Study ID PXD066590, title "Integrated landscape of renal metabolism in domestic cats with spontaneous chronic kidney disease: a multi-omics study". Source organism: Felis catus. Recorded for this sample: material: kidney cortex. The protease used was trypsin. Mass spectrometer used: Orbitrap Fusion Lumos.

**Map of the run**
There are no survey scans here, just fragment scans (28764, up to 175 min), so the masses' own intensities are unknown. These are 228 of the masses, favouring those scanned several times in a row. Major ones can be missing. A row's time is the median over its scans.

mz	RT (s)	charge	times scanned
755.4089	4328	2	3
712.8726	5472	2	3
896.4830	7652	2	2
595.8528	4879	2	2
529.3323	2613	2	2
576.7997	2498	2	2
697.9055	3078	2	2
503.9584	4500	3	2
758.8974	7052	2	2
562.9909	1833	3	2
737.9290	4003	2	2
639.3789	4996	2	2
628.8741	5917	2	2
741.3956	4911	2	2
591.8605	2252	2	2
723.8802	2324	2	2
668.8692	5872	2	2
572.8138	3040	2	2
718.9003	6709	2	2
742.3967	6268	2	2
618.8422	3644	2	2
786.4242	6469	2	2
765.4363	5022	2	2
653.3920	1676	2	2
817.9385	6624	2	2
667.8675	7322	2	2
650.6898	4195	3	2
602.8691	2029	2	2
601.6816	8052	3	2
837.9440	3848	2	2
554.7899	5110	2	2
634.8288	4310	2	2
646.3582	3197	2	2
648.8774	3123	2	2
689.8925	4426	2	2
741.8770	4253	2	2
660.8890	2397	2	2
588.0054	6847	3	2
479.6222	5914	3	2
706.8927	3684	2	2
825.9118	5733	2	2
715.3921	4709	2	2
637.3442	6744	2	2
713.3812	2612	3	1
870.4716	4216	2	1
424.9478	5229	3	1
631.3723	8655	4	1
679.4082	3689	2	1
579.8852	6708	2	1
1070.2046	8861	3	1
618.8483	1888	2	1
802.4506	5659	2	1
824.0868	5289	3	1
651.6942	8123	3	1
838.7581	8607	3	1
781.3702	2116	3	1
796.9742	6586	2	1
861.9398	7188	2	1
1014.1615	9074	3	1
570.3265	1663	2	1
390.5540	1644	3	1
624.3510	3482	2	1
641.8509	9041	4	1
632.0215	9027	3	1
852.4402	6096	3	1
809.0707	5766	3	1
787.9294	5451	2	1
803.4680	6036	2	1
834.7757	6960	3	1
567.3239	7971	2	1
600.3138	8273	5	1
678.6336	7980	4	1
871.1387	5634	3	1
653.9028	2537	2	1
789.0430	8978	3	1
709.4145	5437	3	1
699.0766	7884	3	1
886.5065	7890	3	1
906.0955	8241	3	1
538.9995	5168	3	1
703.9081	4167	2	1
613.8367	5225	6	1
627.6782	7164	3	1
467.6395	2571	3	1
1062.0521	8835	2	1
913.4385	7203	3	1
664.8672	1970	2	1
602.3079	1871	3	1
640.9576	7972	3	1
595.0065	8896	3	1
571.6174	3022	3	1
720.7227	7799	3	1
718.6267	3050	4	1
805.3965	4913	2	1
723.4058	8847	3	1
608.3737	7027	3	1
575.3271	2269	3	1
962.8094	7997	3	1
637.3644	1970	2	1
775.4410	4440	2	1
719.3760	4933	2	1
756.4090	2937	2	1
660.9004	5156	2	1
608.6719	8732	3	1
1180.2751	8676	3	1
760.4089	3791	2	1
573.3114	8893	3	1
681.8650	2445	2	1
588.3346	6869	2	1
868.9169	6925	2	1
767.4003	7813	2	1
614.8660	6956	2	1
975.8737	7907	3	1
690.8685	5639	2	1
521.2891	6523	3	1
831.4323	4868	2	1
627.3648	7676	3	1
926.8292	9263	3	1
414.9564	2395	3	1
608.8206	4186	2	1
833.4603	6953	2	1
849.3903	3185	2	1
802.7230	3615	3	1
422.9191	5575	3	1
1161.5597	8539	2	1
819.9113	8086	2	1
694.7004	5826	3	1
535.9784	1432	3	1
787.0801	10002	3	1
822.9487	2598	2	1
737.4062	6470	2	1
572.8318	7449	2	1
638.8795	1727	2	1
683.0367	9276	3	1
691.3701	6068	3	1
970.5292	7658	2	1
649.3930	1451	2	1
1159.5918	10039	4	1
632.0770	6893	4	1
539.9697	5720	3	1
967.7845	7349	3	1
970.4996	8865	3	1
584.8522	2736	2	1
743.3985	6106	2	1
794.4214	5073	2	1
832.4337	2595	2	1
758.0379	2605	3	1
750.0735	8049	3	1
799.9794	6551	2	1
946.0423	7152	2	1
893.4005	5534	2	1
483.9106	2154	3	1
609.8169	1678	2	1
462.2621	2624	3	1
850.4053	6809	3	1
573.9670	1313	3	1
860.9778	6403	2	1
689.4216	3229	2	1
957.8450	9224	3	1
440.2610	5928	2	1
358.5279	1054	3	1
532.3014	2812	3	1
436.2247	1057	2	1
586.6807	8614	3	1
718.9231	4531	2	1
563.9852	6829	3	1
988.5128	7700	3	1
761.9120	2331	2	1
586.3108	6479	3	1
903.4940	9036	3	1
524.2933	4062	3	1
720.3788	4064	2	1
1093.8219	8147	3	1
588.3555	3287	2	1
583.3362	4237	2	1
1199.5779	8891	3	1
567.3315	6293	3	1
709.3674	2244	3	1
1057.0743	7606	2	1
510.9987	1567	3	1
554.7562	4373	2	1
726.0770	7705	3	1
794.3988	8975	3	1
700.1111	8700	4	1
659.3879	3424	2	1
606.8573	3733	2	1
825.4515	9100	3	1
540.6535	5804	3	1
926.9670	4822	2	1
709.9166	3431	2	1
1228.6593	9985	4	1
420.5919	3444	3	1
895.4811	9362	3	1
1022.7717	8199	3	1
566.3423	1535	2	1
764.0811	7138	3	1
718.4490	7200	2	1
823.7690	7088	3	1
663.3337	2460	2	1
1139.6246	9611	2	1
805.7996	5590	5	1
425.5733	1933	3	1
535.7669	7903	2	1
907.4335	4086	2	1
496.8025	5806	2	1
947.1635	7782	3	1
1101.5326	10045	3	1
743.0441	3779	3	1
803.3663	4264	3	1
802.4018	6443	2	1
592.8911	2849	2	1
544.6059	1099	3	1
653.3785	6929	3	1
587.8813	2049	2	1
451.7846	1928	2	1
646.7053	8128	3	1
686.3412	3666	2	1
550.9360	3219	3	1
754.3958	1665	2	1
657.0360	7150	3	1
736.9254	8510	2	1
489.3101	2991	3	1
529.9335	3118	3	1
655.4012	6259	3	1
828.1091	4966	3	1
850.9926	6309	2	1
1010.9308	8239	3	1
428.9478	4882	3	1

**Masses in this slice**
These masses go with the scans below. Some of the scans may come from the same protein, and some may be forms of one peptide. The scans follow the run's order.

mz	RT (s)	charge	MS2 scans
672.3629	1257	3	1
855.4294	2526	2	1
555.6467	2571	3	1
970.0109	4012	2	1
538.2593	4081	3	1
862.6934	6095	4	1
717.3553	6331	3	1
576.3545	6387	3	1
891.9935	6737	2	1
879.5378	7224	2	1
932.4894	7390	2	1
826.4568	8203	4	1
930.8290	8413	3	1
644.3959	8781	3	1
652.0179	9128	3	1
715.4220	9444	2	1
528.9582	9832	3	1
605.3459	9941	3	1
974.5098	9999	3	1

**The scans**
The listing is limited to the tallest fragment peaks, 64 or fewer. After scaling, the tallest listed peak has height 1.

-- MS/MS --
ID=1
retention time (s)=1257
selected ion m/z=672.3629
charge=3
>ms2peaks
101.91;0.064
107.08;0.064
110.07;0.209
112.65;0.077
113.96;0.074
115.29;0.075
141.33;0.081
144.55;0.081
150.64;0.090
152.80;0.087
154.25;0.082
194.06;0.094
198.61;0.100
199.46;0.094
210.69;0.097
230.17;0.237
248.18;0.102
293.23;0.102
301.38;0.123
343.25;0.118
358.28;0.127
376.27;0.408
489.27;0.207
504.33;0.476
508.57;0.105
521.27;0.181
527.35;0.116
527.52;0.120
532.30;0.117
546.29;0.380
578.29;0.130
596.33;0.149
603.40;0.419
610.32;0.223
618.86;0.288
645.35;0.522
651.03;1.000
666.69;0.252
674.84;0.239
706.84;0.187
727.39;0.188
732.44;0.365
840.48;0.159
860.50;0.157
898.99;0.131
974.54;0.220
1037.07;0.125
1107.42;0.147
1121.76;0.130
Marked peaks:
- 376.27: y_1 +K[TMT6plex]
- 504.33: y_2 +Q
- 603.40: y_3 +V
- 732.44: y_4 +E
- 860.50: y_5 +Q
- 974.54: y_6 +N
- 521.27: b_6^2
- 578.29: b_7^2 +N
- 706.84: b_9^2 +QE
- 727.39: b_4-CH4SO
- 840.48: b_5-CH4SO
- 358.28: a_1
- 651.03: prec-CH4SO^3
- 666.69: prec-NH3^3
- 110.07: immonium H
- 230.17: tag ion
Matches:
- [TMT6plex]-RM[Oxidation]EELHNQEVQK[TMT6plex]: 0.99
Source protein: RRM domain-containing protein (NONO, A0ABI7X1L1)

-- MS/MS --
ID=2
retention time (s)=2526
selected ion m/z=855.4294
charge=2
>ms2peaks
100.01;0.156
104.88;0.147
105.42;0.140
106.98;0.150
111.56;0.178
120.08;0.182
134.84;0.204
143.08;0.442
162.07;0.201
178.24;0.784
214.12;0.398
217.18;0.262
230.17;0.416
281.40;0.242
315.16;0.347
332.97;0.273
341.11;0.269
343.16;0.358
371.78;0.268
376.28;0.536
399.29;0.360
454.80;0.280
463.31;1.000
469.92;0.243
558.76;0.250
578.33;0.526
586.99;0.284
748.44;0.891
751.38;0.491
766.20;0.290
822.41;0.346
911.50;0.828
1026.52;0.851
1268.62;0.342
Marked peaks:
- 376.28: y_1 +K[TMT6plex]
- 463.31: y_2 +S
- 578.33: y_3 +D
- 748.44: y_5 +GL
- 911.50: y_6 +Y
- 1026.52: y_7 +D
- 1268.62: y_9 +NQ
- 143.08: b_2 +AA
- 214.12: b_3 +A
- 343.16: b_4 +E
- 315.16: a_4
- 230.17: tag ion
Matches:
- AAAEVNQDYGLDSK[TMT6plex]: 0.99
Source protein: Fumarate hydratase, mitochondrial (FH, A0ABI7WHS5)

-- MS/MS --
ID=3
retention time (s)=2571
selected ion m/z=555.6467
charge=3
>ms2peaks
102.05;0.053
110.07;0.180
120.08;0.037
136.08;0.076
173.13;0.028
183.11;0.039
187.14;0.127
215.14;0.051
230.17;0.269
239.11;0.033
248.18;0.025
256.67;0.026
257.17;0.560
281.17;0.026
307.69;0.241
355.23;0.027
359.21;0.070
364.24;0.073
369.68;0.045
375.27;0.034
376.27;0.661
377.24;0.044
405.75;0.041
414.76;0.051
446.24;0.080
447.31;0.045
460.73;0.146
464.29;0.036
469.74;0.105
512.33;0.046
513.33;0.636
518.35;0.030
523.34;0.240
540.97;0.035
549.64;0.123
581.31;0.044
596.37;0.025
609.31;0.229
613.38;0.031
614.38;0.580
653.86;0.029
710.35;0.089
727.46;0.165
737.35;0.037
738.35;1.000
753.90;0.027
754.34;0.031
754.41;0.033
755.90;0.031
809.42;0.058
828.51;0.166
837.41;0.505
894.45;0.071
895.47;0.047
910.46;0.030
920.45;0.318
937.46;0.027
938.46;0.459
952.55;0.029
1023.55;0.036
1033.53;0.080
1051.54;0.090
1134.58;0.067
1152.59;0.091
Marked peaks:
- 376.27: y_1 +K[TMT6plex]
- 513.33: y_2 +H
- 257.17: y_2^2
- 614.38: y_3 +T
- 307.69: y_3^2
- 727.46: y_4 +L
- 364.24: y_4^2
- 828.51: y_5 +T
- 414.76: y_5^2
- 464.29: y_6^2 +V
- 653.86: y_9^2 +SYE
- 359.21: b_1 +[TMT6plex]-E
- 446.24: b_2 +S
- 609.31: b_3 +Y
- 738.35: b_4 +E
- 837.41: b_5 +V
- 938.46: b_6 +T
- 1051.54: b_7 +L
- 1152.59: b_8 +T
- 596.37: y_3-H2O
- 355.23: y_4-H2O^2
- 405.75: y_5-H2O^2
- 920.45: b_6-H2O
- 1033.53: b_7-H2O
- 1134.58: b_8-H2O
- 581.31: a_3
- 710.35: a_4
- 809.42: a_5
- 910.46: a_6
- 1023.55: a_7
- 549.64: prec-H2O^3
- 187.14: int(TL-CO)
- 215.14: int(TL)
- 239.11: int(TH)
- 102.05: immonium E
- 110.07: immonium H
- 136.08: immonium Y
- 230.17: tag ion
Matches:
- [TMT6plex]-ESYEVTLTHK[TMT6plex]: 0.99
Source protein: OCIA domain-containing protein 1 (OCIAD1, A0ABI7W5U7)

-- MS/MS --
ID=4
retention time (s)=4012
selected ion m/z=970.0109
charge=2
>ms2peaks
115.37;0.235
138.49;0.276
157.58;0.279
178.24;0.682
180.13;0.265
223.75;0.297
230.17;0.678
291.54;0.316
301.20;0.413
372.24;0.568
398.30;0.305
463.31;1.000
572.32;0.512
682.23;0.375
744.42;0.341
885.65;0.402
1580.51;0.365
Against scan 2, the neutral mass is about 229.16 Da heavier. Shared peaks include that scan's y_2. Shifted by that mass: scan 2's b_2 to 372.24, b_4 to 572.32.
Marked peaks:
- 463.31: y_2 +SK[TMT6plex]
- 301.20: b_1 +[TMT6plex]-A
- 372.24: b_2 +A
- 572.32: b_4 +AE
- 230.17: tag ion
Matches:
- [TMT6plex]-AAAEVNQDYGLDSK[TMT6plex]: 0.90
Source protein: Fumarate hydratase, mitochondrial (FH, A0ABI7WHS5)

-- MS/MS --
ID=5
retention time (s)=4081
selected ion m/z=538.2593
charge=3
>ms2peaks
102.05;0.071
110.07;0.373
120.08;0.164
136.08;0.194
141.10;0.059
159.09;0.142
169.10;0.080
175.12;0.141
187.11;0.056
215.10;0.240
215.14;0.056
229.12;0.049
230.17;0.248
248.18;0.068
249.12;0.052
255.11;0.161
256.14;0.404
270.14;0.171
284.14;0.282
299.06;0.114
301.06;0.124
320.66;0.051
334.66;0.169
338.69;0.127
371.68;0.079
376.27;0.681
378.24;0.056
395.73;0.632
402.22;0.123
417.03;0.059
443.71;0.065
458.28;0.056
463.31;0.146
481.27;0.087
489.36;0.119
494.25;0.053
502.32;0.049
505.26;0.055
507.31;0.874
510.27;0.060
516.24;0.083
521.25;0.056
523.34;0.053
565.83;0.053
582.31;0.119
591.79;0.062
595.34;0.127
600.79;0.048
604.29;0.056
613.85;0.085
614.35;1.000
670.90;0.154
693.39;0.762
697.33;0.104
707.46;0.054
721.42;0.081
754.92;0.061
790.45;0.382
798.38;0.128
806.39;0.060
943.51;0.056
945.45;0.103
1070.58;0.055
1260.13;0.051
Marked peaks:
- 175.12: y_1 +R
- 582.31: y_4 +YMI
- 697.33: y_5 +D
- 798.38: y_6 +T
- 945.45: y_7 +F
- 402.22: b_2 +[TMT6plex]-GD
- 270.14: b_3^2 +H
- 334.66: b_4^2 +E
- 516.24: b_7^2 +FTD
- 102.05: immonium E
- 110.07: immonium H
- 120.08: immonium F
- 136.08: immonium Y
- 230.17: tag ion
Matches:
- [TMT6plex]-GDHEFTDYMIR: 0.99
Source protein: Cap-specific mRNA (nucleoside-2'-O-)-methyltransferase 1 (CMTR1, A0ABI7YKI2)

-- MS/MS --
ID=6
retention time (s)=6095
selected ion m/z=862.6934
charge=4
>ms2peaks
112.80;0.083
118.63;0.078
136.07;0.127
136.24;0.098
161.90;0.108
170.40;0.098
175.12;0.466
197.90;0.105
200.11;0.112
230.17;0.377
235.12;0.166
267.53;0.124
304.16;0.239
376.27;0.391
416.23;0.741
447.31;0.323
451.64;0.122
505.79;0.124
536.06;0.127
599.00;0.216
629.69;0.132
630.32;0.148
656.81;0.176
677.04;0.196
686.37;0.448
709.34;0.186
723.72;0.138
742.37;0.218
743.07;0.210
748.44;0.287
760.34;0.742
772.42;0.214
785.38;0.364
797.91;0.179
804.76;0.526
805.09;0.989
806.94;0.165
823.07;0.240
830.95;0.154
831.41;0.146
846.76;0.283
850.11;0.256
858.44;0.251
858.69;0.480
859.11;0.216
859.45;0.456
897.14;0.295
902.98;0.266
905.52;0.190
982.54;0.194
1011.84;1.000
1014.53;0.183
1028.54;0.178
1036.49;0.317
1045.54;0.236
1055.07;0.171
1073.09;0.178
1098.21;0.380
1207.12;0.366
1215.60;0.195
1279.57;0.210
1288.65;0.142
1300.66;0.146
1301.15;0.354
Marked peaks:
- 175.12: y_1 +R
- 304.16: y_2 +E
- 760.34: y_6
- 1036.49: y_8 +YI
- 1279.57: y_11 +GAD
- 1045.54: y_18^2
- 1300.66: y_23^2
- 416.23: b_2 +[TMT6plex]-AD
- 630.32: b_9^2
- 1028.54: b_16^2
- 723.72: b_17^3 +I
- 804.76: b_20^3 +GAD
- 859.11: b_21^3 +Y
- 831.41: b_5-NH3
- 797.91: b_12-NH3^2
- 902.98: b_14-NH3^2
- 858.44: prec-NH3^4
- 136.07: immonium Y
- 230.17: tag ion
- 805.09: b_20^3 isotope
- 858.69: prec-NH3^4 isotope
- 859.45: b_21^3 isotope
- 1301.15: y_23^2 isotope
Matches:
- [TMT6plex]-ADFREPNAEVPRPIPHIGADYIPTEEER: 0.90
Source protein: OCIA domain-containing protein 1 (OCIAD1, A0ABI7W5U7)

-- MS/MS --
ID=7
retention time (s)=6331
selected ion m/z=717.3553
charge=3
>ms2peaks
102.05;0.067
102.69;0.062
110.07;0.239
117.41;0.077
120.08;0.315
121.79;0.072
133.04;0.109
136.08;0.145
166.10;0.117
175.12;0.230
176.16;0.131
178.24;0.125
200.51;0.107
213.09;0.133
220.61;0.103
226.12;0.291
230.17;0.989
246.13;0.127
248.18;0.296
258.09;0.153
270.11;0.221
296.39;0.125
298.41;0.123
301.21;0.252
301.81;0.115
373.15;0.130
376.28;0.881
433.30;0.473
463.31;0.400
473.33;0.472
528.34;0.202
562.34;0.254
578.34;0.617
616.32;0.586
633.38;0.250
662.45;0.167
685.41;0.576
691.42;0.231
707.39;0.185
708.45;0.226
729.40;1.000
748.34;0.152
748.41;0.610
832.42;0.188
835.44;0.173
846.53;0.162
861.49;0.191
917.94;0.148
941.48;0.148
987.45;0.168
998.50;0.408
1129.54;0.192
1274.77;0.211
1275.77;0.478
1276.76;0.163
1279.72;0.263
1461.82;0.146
Marked peaks:
- 376.28: y_1 +K[TMT6plex]
- 433.30: y_2 +G
- 562.34: y_3 +E
- 633.38: y_4 +A
- 748.41: y_5 +D
- 861.49: y_6 +I
- 616.32: b_3 +[TMT6plex]-EEQ
- 729.40: b_4 +I
- 941.48: b_6 +PD
- 998.50: b_7 +G
- 1129.54: b_8 +M
- 270.11: int(PDG)
- 102.05: immonium E
- 133.04: immonium C(cam)
- 230.17: tag ion
Matches:
- [TMT6plex]-EEQIPDGMC[Carbamidomethyl]IDAEGK[TMT6plex]: 0.99
Source protein: Regucalcin (RGN, A0ABI7W8U4)

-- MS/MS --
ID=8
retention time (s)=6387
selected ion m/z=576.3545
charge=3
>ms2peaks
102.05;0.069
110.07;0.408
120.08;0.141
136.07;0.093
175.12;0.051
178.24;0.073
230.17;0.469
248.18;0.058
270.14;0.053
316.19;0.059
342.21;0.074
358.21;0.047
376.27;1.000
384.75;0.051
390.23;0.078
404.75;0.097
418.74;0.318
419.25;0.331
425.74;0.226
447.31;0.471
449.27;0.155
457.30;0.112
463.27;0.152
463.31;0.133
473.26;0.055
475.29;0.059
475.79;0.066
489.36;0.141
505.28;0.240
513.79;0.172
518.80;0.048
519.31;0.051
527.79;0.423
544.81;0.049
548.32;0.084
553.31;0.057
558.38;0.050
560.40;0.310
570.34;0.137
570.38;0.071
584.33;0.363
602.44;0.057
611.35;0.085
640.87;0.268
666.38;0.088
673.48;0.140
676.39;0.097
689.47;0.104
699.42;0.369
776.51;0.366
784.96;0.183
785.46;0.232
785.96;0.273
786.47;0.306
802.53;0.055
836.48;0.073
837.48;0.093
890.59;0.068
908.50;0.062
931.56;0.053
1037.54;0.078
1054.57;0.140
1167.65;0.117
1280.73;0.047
Marked peaks:
- 376.27: y_1 +K[TMT6plex]
- 447.31: y_2 +A
- 560.40: y_3 +L
- 673.48: y_4 +L
- 802.53: y_5 +E
- 931.56: y_6 +E
- 342.21: b_4^2
- 463.27: b_6^2 +LE
- 1054.57: b_7 +E
- 527.79: b_7^2
- 1167.65: b_8 +L
- 584.33: b_8^2
- 1280.73: b_9 +L
- 640.87: b_9^2
- 676.39: b_10^2 +A
- 666.38: b_4-NH3
- 908.50: b_6-NH3
- 1037.54: b_7-NH3
- 102.05: immonium E
- 230.17: tag ion
Matches:
- [TMT6plex]-ARPELEELLAK[TMT6plex]: 0.99
Source protein: Mitochondrial ribosomal protein L48 (A0ABI8A5X3)
Likely interfering peptide: [TMT6plex]-VQIEHISSLIK[TMT6plex] (3+), giving b_2 457.30, y_2 489.36, b_3 570.38, y_3 602.44, y_4 689.47, b_4 699.42, y_5 776.51, b_5 836.48

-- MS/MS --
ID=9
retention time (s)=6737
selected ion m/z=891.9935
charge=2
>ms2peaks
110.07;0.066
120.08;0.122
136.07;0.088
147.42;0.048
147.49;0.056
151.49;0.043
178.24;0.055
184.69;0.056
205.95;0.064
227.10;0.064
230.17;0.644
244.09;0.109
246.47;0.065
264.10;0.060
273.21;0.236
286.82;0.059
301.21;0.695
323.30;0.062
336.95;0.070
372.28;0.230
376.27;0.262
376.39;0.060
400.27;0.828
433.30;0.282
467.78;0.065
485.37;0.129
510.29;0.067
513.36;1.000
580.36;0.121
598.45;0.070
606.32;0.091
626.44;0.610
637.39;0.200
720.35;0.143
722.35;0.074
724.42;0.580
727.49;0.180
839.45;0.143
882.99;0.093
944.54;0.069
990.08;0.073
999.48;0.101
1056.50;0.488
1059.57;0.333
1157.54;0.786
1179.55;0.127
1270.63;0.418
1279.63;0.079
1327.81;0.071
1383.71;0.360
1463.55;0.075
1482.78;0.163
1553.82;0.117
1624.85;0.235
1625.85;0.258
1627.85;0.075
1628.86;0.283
Marked peaks:
- 376.27: y_1 +K[TMT6plex]
- 433.30: y_2 +G
- 580.36: y_3 +F
- 637.39: y_4 +G
- 724.42: y_5 +S
- 839.45: y_6 +D
- 999.48: y_7 +C[Carbamidomethyl]
- 1056.50: y_8 +G
- 1157.54: y_9 +T
- 1270.63: y_10 +I
- 1383.71: y_11 +L
- 1482.78: y_12 +V
- 301.21: b_1 +[TMT6plex]-A
- 400.27: b_2 +V
- 513.36: b_3 +L
- 626.44: b_4 +I
- 727.49: b_5 +T
- 944.54: b_7 +GC[Carbamidomethyl]
- 1059.57: b_8 +D
- 273.21: a_1
- 372.28: a_2
- 485.37: a_3
- 598.45: a_4
- 882.99: prec-H2O^2
- 120.08: immonium F
- 230.17: tag ion
Matches:
- [TMT6plex]-AVLITGC[Carbamidomethyl]DSGFGK[TMT6plex]: 0.99
Source protein: 11-beta-hydroxysteroid dehydrogenase type 2 (HSD11B2, A0ABI7W842)

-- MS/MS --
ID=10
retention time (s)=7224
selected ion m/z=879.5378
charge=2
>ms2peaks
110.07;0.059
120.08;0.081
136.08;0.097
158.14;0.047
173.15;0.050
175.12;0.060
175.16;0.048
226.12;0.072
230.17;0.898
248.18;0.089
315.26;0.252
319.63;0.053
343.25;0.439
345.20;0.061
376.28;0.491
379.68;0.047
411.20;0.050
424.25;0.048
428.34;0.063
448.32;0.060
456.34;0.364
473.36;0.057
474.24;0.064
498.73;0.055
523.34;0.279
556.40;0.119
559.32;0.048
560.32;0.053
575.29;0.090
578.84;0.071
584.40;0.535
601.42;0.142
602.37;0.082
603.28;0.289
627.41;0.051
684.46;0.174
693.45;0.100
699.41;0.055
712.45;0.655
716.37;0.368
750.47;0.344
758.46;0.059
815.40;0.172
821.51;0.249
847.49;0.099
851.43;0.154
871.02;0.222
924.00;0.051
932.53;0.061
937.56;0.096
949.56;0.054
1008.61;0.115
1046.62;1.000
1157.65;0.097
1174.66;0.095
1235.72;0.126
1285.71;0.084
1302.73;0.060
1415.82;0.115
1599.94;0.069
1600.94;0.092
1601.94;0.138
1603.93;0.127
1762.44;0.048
Marked peaks:
- 376.28: y_1 +K[TMT6plex]
- 523.34: y_2 +F
- 693.45: y_4 +GI
- 750.47: y_5 +G
- 821.51: y_6 +A
- 949.56: y_7 +Q
- 1046.62: y_8 +P
- 1302.73: y_10 +QQ
- 1415.82: y_11 +L
- 343.25: b_1 +[TMT6plex]-L
- 456.34: b_2 +L
- 584.40: b_3 +Q
- 712.45: b_4 +Q
- 937.56: b_6 +PQ
- 1008.61: b_7 +A
- 1235.72: b_10 +GGI
- 932.53: y_7-NH3
- 1157.65: y_9-NH3
- 1285.71: y_10-NH3
- 315.26: a_1
- 428.34: a_2
- 556.40: a_3
- 684.46: a_4
- 871.02: prec-NH3^2
- 226.12: int(QP)
- 411.20: int(PQAGG)
- 120.08: immonium F
- 230.17: tag ion
Matches:
- [TMT6plex]-LLQQPQAGGIFK[TMT6plex]: 0.99
Source protein: Regucalcin (RGN, A0ABI7W8U4)

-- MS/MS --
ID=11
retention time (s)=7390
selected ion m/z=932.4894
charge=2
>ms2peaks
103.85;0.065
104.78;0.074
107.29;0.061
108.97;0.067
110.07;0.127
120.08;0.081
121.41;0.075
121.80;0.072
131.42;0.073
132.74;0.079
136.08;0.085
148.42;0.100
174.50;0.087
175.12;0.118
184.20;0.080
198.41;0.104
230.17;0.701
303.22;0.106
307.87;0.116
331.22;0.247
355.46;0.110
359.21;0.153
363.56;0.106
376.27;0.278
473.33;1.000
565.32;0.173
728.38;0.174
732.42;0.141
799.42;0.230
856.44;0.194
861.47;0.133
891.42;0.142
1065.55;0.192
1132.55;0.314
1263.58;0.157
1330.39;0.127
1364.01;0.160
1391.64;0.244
Marked peaks:
- 376.27: y_1 +K[TMT6plex]
- 473.33: y_2 +P
- 732.42: y_4 +MQ
- 861.47: y_5 +E
- 1065.55: y_7 +GF
- 331.22: b_1 +[TMT6plex]-T
- 565.32: b_3 +FS
- 728.38: b_4 +Y
- 799.42: b_5 +A
- 856.44: b_6 +G
- 1132.55: b_8 +FE
- 1263.58: b_9 +M
- 1391.64: b_10 +Q
- 303.22: a_1
- 120.08: immonium F
- 136.08: immonium Y
- 230.17: tag ion
Matches:
- [TMT6plex]-TFSYAGFEMQPK[TMT6plex]: 0.99
Source protein: T-complex protein 1 subunit eta (CCT7, A0ABI7X8I1)

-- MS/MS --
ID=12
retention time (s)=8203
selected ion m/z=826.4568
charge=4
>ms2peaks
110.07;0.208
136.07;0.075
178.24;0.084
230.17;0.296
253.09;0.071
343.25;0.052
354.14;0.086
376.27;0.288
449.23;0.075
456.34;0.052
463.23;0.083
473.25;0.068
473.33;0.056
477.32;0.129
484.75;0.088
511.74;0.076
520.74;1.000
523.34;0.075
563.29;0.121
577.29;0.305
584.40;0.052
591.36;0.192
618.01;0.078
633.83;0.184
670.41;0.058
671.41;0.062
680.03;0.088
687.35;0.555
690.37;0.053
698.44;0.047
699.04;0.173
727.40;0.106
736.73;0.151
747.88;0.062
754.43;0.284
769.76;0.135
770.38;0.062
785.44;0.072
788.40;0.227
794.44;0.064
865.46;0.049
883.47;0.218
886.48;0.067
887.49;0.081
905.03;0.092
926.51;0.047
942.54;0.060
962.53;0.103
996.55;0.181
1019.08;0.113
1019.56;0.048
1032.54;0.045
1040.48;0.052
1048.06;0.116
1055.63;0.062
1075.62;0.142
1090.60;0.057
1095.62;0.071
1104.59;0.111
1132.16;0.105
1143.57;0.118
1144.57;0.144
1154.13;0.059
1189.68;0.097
Marked peaks:
- 376.27: y_1 +K[TMT6plex]
- 477.32: y_2 +T
- 591.36: y_3 +N
- 754.43: y_4 +Y
- 883.47: y_5 +E
- 996.55: y_6 +L
- 1095.62: y_7 +V
- 905.03: y_12^2
- 962.53: y_13^2 +D
- 1019.08: y_14^2 +L
- 1075.62: y_15^2 +L
- 1132.16: y_16^2 +I
- 1189.68: y_17^2 +D
- 473.25: b_3 +[TMT6plex]-GGE
- 687.35: b_5 +VD
- 788.40: b_6 +T
- 463.23: b_7^2 +H
- 1040.48: b_8 +D
- 520.74: b_8^2
- 577.29: b_9^2 +I
- 633.83: b_10^2 +L
- 690.37: b_11^2 +L
- 747.88: b_12^2 +D
- 926.51: b_13^2 +K[TMT6plex]
- 618.01: b_13^3
- 680.03: b_15^3 +GE
- 1048.06: b_16^2 +G
- 699.04: b_16^3
- 1104.59: b_17^2 +L
- 736.73: b_17^3
- 1154.13: b_18^2 +V
- 769.76: b_18^3
- 865.46: y_5-H2O
- 770.38: b_6-H2O
- 511.74: b_8-H2O^2
- 253.09: int(HD)
- 354.14: int(DTH)
- 110.07: immonium H
- 136.07: immonium Y
- 230.17: tag ion
Matches:
- [TMT6plex]-GGEVDTHDILLDK[TMT6plex]GEGLVLEYNTK[TMT6plex]: 0.99
Source protein: Glycosyl hydrolase family 13 catalytic domain-containing protein (SLC3A1, A0ABI7XXP2)

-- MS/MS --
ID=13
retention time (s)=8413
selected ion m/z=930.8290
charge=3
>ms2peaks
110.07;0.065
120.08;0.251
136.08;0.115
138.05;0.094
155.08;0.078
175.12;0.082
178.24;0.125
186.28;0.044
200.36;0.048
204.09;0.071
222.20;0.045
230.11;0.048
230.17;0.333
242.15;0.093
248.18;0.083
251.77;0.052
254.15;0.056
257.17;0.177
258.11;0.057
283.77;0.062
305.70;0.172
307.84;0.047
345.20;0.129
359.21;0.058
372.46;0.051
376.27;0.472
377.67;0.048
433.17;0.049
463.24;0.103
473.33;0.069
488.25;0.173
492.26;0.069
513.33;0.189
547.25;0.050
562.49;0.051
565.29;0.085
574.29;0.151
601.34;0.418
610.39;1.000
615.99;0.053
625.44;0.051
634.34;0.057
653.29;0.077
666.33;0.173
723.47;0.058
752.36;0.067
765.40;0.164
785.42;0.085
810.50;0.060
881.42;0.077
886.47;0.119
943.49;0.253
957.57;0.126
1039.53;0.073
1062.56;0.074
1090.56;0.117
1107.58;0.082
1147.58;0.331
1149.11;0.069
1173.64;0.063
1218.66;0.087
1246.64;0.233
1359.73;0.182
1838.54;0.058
Marked peaks:
- 376.27: y_1 +K[TMT6plex]
- 513.33: y_2 +H
- 257.17: y_2^2
- 610.39: y_3 +P
- 305.70: y_3^2
- 723.47: y_4 +I
- 810.50: y_5 +S
- 957.57: y_6 +F
- 1173.64: y_8 +TD
- 359.21: b_1 +[TMT6plex]-E
- 488.25: b_2 +E
- 601.34: b_3 +L
- 785.42: b_5 +PS
- 886.47: b_6 +T
- 943.49: b_7 +G
- 1090.56: b_8 +F
- 1147.58: b_9 +G
- 1246.64: b_10 +V
- 1359.73: b_11 +I
- 1062.56: a_8
- 230.11: int(QE-CO)
- 242.15: int(IQ)
- 258.11: int(QE)
- 547.25: int(PSTGFG)
- 110.07: immonium H
- 120.08: immonium F
- 230.17: tag ion
Matches:
- [TMT6plex]-EELPSTGFGVIQETDFSIPHK[TMT6plex] at M+1: 0.98
Source protein: VWFA domain-containing protein (VWA8, A0ABI7Y807)

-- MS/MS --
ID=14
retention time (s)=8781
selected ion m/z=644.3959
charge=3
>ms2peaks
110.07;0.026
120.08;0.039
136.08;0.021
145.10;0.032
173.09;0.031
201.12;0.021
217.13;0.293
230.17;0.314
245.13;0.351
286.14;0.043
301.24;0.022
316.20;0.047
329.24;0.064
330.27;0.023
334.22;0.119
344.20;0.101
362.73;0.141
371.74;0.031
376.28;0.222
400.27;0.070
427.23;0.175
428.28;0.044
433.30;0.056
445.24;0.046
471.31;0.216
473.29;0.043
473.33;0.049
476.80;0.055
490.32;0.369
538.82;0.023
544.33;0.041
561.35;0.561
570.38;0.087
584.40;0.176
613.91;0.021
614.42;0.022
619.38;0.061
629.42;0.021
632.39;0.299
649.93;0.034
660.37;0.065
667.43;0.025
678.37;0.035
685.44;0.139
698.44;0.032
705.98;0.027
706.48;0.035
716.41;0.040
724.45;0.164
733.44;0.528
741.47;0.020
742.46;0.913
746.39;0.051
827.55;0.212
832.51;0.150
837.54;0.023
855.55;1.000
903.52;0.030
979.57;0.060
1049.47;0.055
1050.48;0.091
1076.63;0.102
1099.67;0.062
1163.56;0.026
Marked peaks:
- 376.28: y_1 +K[TMT6plex]
- 490.32: y_2 +N
- 561.35: y_3 +A
- 632.39: y_4 +A
- 733.44: y_5 +T
- 832.51: y_6 +V
- 979.57: y_7 +F
- 1076.63: y_8 +P
- 538.82: y_8^2
- 329.24: b_1 +[TMT6plex]-V
- 400.27: b_2 +A
- 471.31: b_3 +A
- 584.40: b_4 +L
- 685.44: b_5 +T
- 742.46: b_6 +G
- 855.55: b_7 +L
- 1099.67: b_9 +PF
- 473.29: y_2-NH3
- 544.33: y_3-NH3
- 716.41: y_5-NH3
- 667.43: b_5-H2O
- 724.45: b_6-H2O
- 837.54: b_7-H2O
- 301.24: a_1
- 827.55: a_7
- 145.10: int(TA-CO)
- 173.09: int(TA)
- 201.12: int(VT)
- 217.13: int(PF-CO)
- 245.13: int(PF)
- 344.20: int(PFV)
- 445.24: int(PFVT)
- 120.08: immonium F
- 230.17: tag ion
Matches:
- [TMT6plex]-VAALTGLPFVTAANK[TMT6plex]: 0.99
Source protein: Fumarate hydratase, mitochondrial (FH, A0ABI7WHS5)

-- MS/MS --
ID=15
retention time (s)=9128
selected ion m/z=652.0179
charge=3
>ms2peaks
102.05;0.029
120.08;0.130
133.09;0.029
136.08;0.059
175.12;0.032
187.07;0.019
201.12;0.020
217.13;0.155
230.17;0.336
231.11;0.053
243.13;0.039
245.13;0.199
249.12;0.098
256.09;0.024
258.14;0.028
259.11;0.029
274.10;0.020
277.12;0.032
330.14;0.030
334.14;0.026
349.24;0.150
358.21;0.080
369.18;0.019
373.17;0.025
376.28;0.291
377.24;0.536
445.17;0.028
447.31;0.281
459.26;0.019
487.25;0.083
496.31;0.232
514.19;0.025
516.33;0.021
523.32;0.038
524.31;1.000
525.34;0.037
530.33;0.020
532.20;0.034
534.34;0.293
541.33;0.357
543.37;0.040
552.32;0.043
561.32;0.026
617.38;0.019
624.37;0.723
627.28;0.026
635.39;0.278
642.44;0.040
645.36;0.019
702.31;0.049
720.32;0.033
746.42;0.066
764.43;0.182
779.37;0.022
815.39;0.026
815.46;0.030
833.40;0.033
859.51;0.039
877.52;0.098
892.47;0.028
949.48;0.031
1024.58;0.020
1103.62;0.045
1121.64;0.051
Marked peaks:
- 376.28: y_1 +K[TMT6plex]
- 447.31: y_2 +A
- 534.34: y_3 +S
- 635.39: y_4 +T
- 764.43: y_5 +E
- 877.52: y_6 +L
- 1024.58: y_7 +F
- 1121.64: y_8 +P
- 561.32: y_8^2
- 277.12: b_2 +EF
- 720.32: b_7
- 833.40: b_8 +I
- 516.33: y_3-H2O
- 617.38: y_4-H2O
- 859.51: y_6-H2O
- 1103.62: y_8-H2O
- 552.32: y_8-H2O^2
- 259.11: b_2-H2O
- 330.14: b_3-H2O
- 445.17: b_4-H2O
- 532.20: b_5-H2O
- 702.31: b_7-H2O
- 815.39: b_8-H2O
- 102.05: a_1
- 249.12: a_2
- 256.09: int(ADS-H2O)
- 258.14: int(SLG)
- 274.10: int(ADS)
- 334.14: int(FAD)
- 358.21: int(IPF)
- 373.17: int(DSLG)
- 487.25: int(PFLE)
- 120.08: immonium F
- 230.17: tag ion
Matches:
- EFADSLGIPFLETSAK[TMT6plex]: 0.99
Source protein: small monomeric GTPase (RAB1A, A0ABI7ZMN3)

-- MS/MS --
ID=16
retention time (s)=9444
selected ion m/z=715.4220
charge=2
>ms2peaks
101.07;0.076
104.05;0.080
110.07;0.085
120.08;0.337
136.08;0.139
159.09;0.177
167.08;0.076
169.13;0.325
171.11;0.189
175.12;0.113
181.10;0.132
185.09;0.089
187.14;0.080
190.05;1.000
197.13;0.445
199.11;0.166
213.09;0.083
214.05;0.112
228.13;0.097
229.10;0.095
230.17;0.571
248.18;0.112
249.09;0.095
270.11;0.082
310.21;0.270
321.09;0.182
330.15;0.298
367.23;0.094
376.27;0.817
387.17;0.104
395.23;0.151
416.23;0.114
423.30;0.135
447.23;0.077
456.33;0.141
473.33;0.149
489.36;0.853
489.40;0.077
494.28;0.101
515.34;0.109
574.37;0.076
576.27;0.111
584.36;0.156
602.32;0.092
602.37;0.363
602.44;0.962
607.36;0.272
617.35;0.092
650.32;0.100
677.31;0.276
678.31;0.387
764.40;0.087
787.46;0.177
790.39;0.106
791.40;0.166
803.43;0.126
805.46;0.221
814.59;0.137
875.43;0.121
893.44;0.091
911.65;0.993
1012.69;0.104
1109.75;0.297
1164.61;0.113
Marked peaks:
- 376.27: y_1 +K[TMT6plex]
- 489.36: y_2 +L
- 602.44: y_3 +L
- 814.59: y_5 +VI
- 911.65: y_6 +P
- 456.33: y_6^2
- 1012.69: y_7 +T
- 1109.75: y_8 +P
- 190.05: b_1 +[Acetyl]-M[Oxidation]
- 321.09: b_2 +M
- 764.40: b_7-CH4SO
- 310.21: int(PVI)
- 330.15: int(MPT)
- 395.23: int(PTPV)
- 423.30: int(PVIL)
- 104.05: immonium M
- 230.17: tag ion
Matches:
- [Acetyl]-M[Oxidation]MPTPVILLK[TMT6plex]: 0.95
Source protein: T-complex protein 1 subunit eta (CCT7, A0ABI7X8I1)

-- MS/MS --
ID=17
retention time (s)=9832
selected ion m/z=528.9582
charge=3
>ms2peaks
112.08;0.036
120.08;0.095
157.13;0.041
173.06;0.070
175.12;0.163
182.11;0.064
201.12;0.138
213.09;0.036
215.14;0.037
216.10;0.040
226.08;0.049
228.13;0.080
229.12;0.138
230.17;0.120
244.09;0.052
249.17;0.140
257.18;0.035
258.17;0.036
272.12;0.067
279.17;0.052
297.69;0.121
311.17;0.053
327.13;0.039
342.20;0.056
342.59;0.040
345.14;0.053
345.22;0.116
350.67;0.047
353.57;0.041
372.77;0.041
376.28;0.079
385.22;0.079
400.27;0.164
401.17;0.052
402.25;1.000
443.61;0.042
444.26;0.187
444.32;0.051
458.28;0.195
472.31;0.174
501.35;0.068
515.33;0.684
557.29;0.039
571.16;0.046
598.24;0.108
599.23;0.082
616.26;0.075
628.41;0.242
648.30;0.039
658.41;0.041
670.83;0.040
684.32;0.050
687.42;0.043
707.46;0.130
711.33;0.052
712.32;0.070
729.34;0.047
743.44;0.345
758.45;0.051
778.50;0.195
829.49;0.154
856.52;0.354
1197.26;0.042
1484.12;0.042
Marked peaks:
- 175.12: y_1 +R
- 345.22: y_3 +GL
- 402.25: y_4 +G
- 515.33: y_5 +L
- 258.17: y_5^2
- 628.41: y_6 +I
- 743.44: y_7 +D
- 856.52: y_8 +L
- 173.06: b_2 +GD
- 272.12: b_3 +V
- 401.17: b_4 +E
- 616.26: b_6 +NT
- 729.34: b_7 +I
- 385.22: y_4-NH3
- 598.24: b_6-H2O
- 599.23: b_6-NH3
- 711.33: b_7-H2O
- 712.32: b_7-NH3
- 201.12: int(VE-CO)
- 215.14: int(TI)
- 216.10: int(NT)
- 226.08: int(EN-H2O)
- 228.13: int(LGG)
- 229.12: int(VE)
- 244.09: int(EN)
- 327.13: int(ENT-H2O)
- 342.20: int(ILD)
- 345.14: int(ENT)
Matches:
- GDVENTILDILGGLR: 0.99
Source protein: GMP reductase (GMPR, A0ABI7Z306)

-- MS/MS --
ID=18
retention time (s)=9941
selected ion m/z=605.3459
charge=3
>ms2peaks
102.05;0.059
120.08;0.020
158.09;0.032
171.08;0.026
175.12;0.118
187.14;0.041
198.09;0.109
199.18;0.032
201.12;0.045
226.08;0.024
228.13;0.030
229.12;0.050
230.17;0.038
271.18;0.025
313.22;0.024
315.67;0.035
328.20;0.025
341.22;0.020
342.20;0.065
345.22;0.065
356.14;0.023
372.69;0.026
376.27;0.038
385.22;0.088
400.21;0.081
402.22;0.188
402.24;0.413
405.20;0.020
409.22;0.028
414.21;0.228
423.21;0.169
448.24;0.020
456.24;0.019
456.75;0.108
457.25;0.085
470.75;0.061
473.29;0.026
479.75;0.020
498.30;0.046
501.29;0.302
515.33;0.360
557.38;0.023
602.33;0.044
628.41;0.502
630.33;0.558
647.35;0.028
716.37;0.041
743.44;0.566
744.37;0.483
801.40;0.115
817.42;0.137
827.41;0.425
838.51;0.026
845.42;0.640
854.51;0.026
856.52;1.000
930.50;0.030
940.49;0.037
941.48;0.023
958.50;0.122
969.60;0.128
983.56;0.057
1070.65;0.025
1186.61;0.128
Compared with scan 17, the neutral mass is about 229.16 Da heavier. Shared peaks include scan 17's y_1, y_3, y_4, y_5, y_6, y_7 and y_8. Shifted by that mass: scan 17's b_2 to 402.22, b_3 to 501.29, b_4 to 630.33, b_6 to 845.42, b_7 to 958.50.
Marked peaks:
- 175.12: y_1 +R
- 345.22: y_3 +GL
- 402.24: y_4 +G
- 515.33: y_5 +L
- 628.41: y_6 +I
- 743.44: y_7 +D
- 856.52: y_8 +L
- 969.60: y_9 +I
- 1070.65: y_10 +T
- 402.22: b_2 +[TMT6plex]-GD
- 501.29: b_3 +V
- 630.33: b_4 +E
- 744.37: b_5 +N
- 845.42: b_6 +T
- 958.50: b_7 +I
- 1186.61: b_9 +LD
- 158.09: y_1-NH3
- 271.18: y_2-NH3
- 328.20: y_3-NH3
- 385.22: y_4-NH3
- 498.30: y_5-NH3
- 838.51: y_8-H2O
- 827.41: b_6-H2O
- 940.49: b_7-H2O
- 941.48: b_7-NH3
- 473.29: a_3
- 602.33: a_4
- 716.37: a_5
- 817.42: a_6
- 930.50: a_7
- 201.12: int(VE-CO)
- 228.13: int(LGG)
- 229.12: int(VE)
- 341.22: int(ILGG)
- 342.20: int(ILD)
- 102.05: immonium E
- 230.17: tag ion
Matches:
- [TMT6plex]-GDVENTILDILGGLR: 0.99
Source protein: GMP reductase (GMPR, A0ABI7Z306)

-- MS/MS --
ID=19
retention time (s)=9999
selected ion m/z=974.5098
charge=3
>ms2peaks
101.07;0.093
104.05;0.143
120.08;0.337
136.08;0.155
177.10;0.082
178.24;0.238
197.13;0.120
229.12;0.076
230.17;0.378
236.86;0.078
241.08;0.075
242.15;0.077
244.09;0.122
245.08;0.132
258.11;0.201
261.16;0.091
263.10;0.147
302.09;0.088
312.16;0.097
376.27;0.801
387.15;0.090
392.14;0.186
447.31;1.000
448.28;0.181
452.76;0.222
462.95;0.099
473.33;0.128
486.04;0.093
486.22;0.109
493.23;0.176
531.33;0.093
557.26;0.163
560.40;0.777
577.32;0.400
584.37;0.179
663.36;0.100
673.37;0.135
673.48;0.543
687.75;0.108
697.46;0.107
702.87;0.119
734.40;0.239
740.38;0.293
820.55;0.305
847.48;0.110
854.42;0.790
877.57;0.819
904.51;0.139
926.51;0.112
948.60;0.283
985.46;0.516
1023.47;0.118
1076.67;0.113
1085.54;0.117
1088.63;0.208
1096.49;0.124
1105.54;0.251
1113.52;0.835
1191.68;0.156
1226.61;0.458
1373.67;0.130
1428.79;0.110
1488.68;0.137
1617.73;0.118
Marked peaks:
- 376.27: y_1 +K[TMT6plex]
- 447.31: y_2 +A
- 560.40: y_3 +L
- 673.48: y_4 +L
- 820.55: y_5 +F
- 877.57: y_6 +G
- 948.60: y_7 +A
- 1076.67: y_8 +Q
- 1191.68: y_9 +D
- 448.28: b_2 +[TMT6plex]-AF
- 577.32: b_3 +E
- 740.38: b_4 +Y
- 854.42: b_5 +N
- 985.46: b_6 +M
- 1113.52: b_7 +Q
- 1226.61: b_8 +I
- 1373.67: b_9 +F
- 1617.73: b_11 +DE
- 1096.49: b_7-NH3
- 229.12: int(LD)
- 242.15: int(QI)
- 244.09: int(DQ)
- 245.08: int(DE)
- 261.16: int(IF)
- 263.10: int(FD)
- 392.14: int(FDE)
- 486.22: int(ELDQ)
- 101.07: immonium Q
- 104.05: immonium M
- 120.08: immonium F
- 136.08: immonium Y
- 230.17: tag ion
Matches:
- [TMT6plex]-AFEYNMQIFDELDQAGFLLAK[TMT6plex]: 0.99
Source protein: heme oxygenase (biliverdin-producing) (HMOX2, A0ABI7WGS2)

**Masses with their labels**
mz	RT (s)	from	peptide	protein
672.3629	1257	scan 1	[TMT6plex]-RM[Oxidation]EELHNQEVQK[TMT6plex]	NONO
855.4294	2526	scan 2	AAAEVNQDYGLDSK[TMT6plex]	Fumarate hydratase, mitochondrial (A0ABI7WHS5)
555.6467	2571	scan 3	[TMT6plex]-ESYEVTLTHK[TMT6plex]	OCIAD1
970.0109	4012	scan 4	[TMT6plex]-AAAEVNQDYGLDSK[TMT6plex]	Fumarate hydratase, mitochondrial (A0ABI7WHS5)
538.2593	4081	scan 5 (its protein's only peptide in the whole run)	[TMT6plex]-GDHEFTDYMIR	CMTR1 (rests on one peptide)
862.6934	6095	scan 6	[TMT6plex]-ADFREPNAEVPRPIPHIGADYIPTEEER	OCIAD1
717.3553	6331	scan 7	[TMT6plex]-EEQIPDGMC[Carbamidomethyl]IDAEGK[TMT6plex]	RGN
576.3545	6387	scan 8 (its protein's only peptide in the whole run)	[TMT6plex]-ARPELEELLAK[TMT6plex]	Mitochondrial ribosomal protein L48 (A0ABI8A5X3) (rests on one peptide)
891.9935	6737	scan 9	[TMT6plex]-AVLITGC[Carbamidomethyl]DSGFGK[TMT6plex]	HSD11B2
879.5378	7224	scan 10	[TMT6plex]-LLQQPQAGGIFK[TMT6plex]	RGN
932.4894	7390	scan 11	[TMT6plex]-TFSYAGFEMQPK[TMT6plex]	CCT7
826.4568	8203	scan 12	[TMT6plex]-GGEVDTHDILLDK[TMT6plex]GEGLVLEYNTK[TMT6plex]	SLC3A1
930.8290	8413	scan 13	[TMT6plex]-EELPSTGFGVIQETDFSIPHK[TMT6plex] at M+1	VWA8
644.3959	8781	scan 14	[TMT6plex]-VAALTGLPFVTAANK[TMT6plex]	Fumarate hydratase, mitochondrial (A0ABI7WHS5)
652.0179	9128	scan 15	EFADSLGIPFLETSAK[TMT6plex]	RAB1A
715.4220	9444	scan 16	[Acetyl]-M[Oxidation]MPTPVILLK[TMT6plex]	CCT7
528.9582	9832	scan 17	GDVENTILDILGGLR	GMPR
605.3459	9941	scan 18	[TMT6plex]-GDVENTILDILGGLR	GMPR
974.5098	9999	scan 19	[TMT6plex]-AFEYNMQIFDELDQAGFLLAK[TMT6plex]	HMOX2

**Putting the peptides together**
- Scans 2, 4 and 14: 2 peptides of Fumarate hydratase, mitochondrial (FH, A0ABI7WHS5). These scans cover residues 124-137 and 319-333 of its 532 residues.
- Scans 3 and 6: 2 peptides of OCIA domain-containing protein 1 (OCIAD1, A0ABI7W5U7). These scans cover residues 61-88 and 266-275 of its 303 residues.
- Scans 7 and 10: 2 peptides of Regucalcin (RGN, A0ABI7W8U4). These scans cover residues 285-299 and 358-369 of its 385 residues.
- Scans 11 and 16: 2 peptides of T-complex protein 1 subunit eta (CCT7, A0ABI7X8I1). These scans cover residues 1-10 and 219-230 of its 543 residues.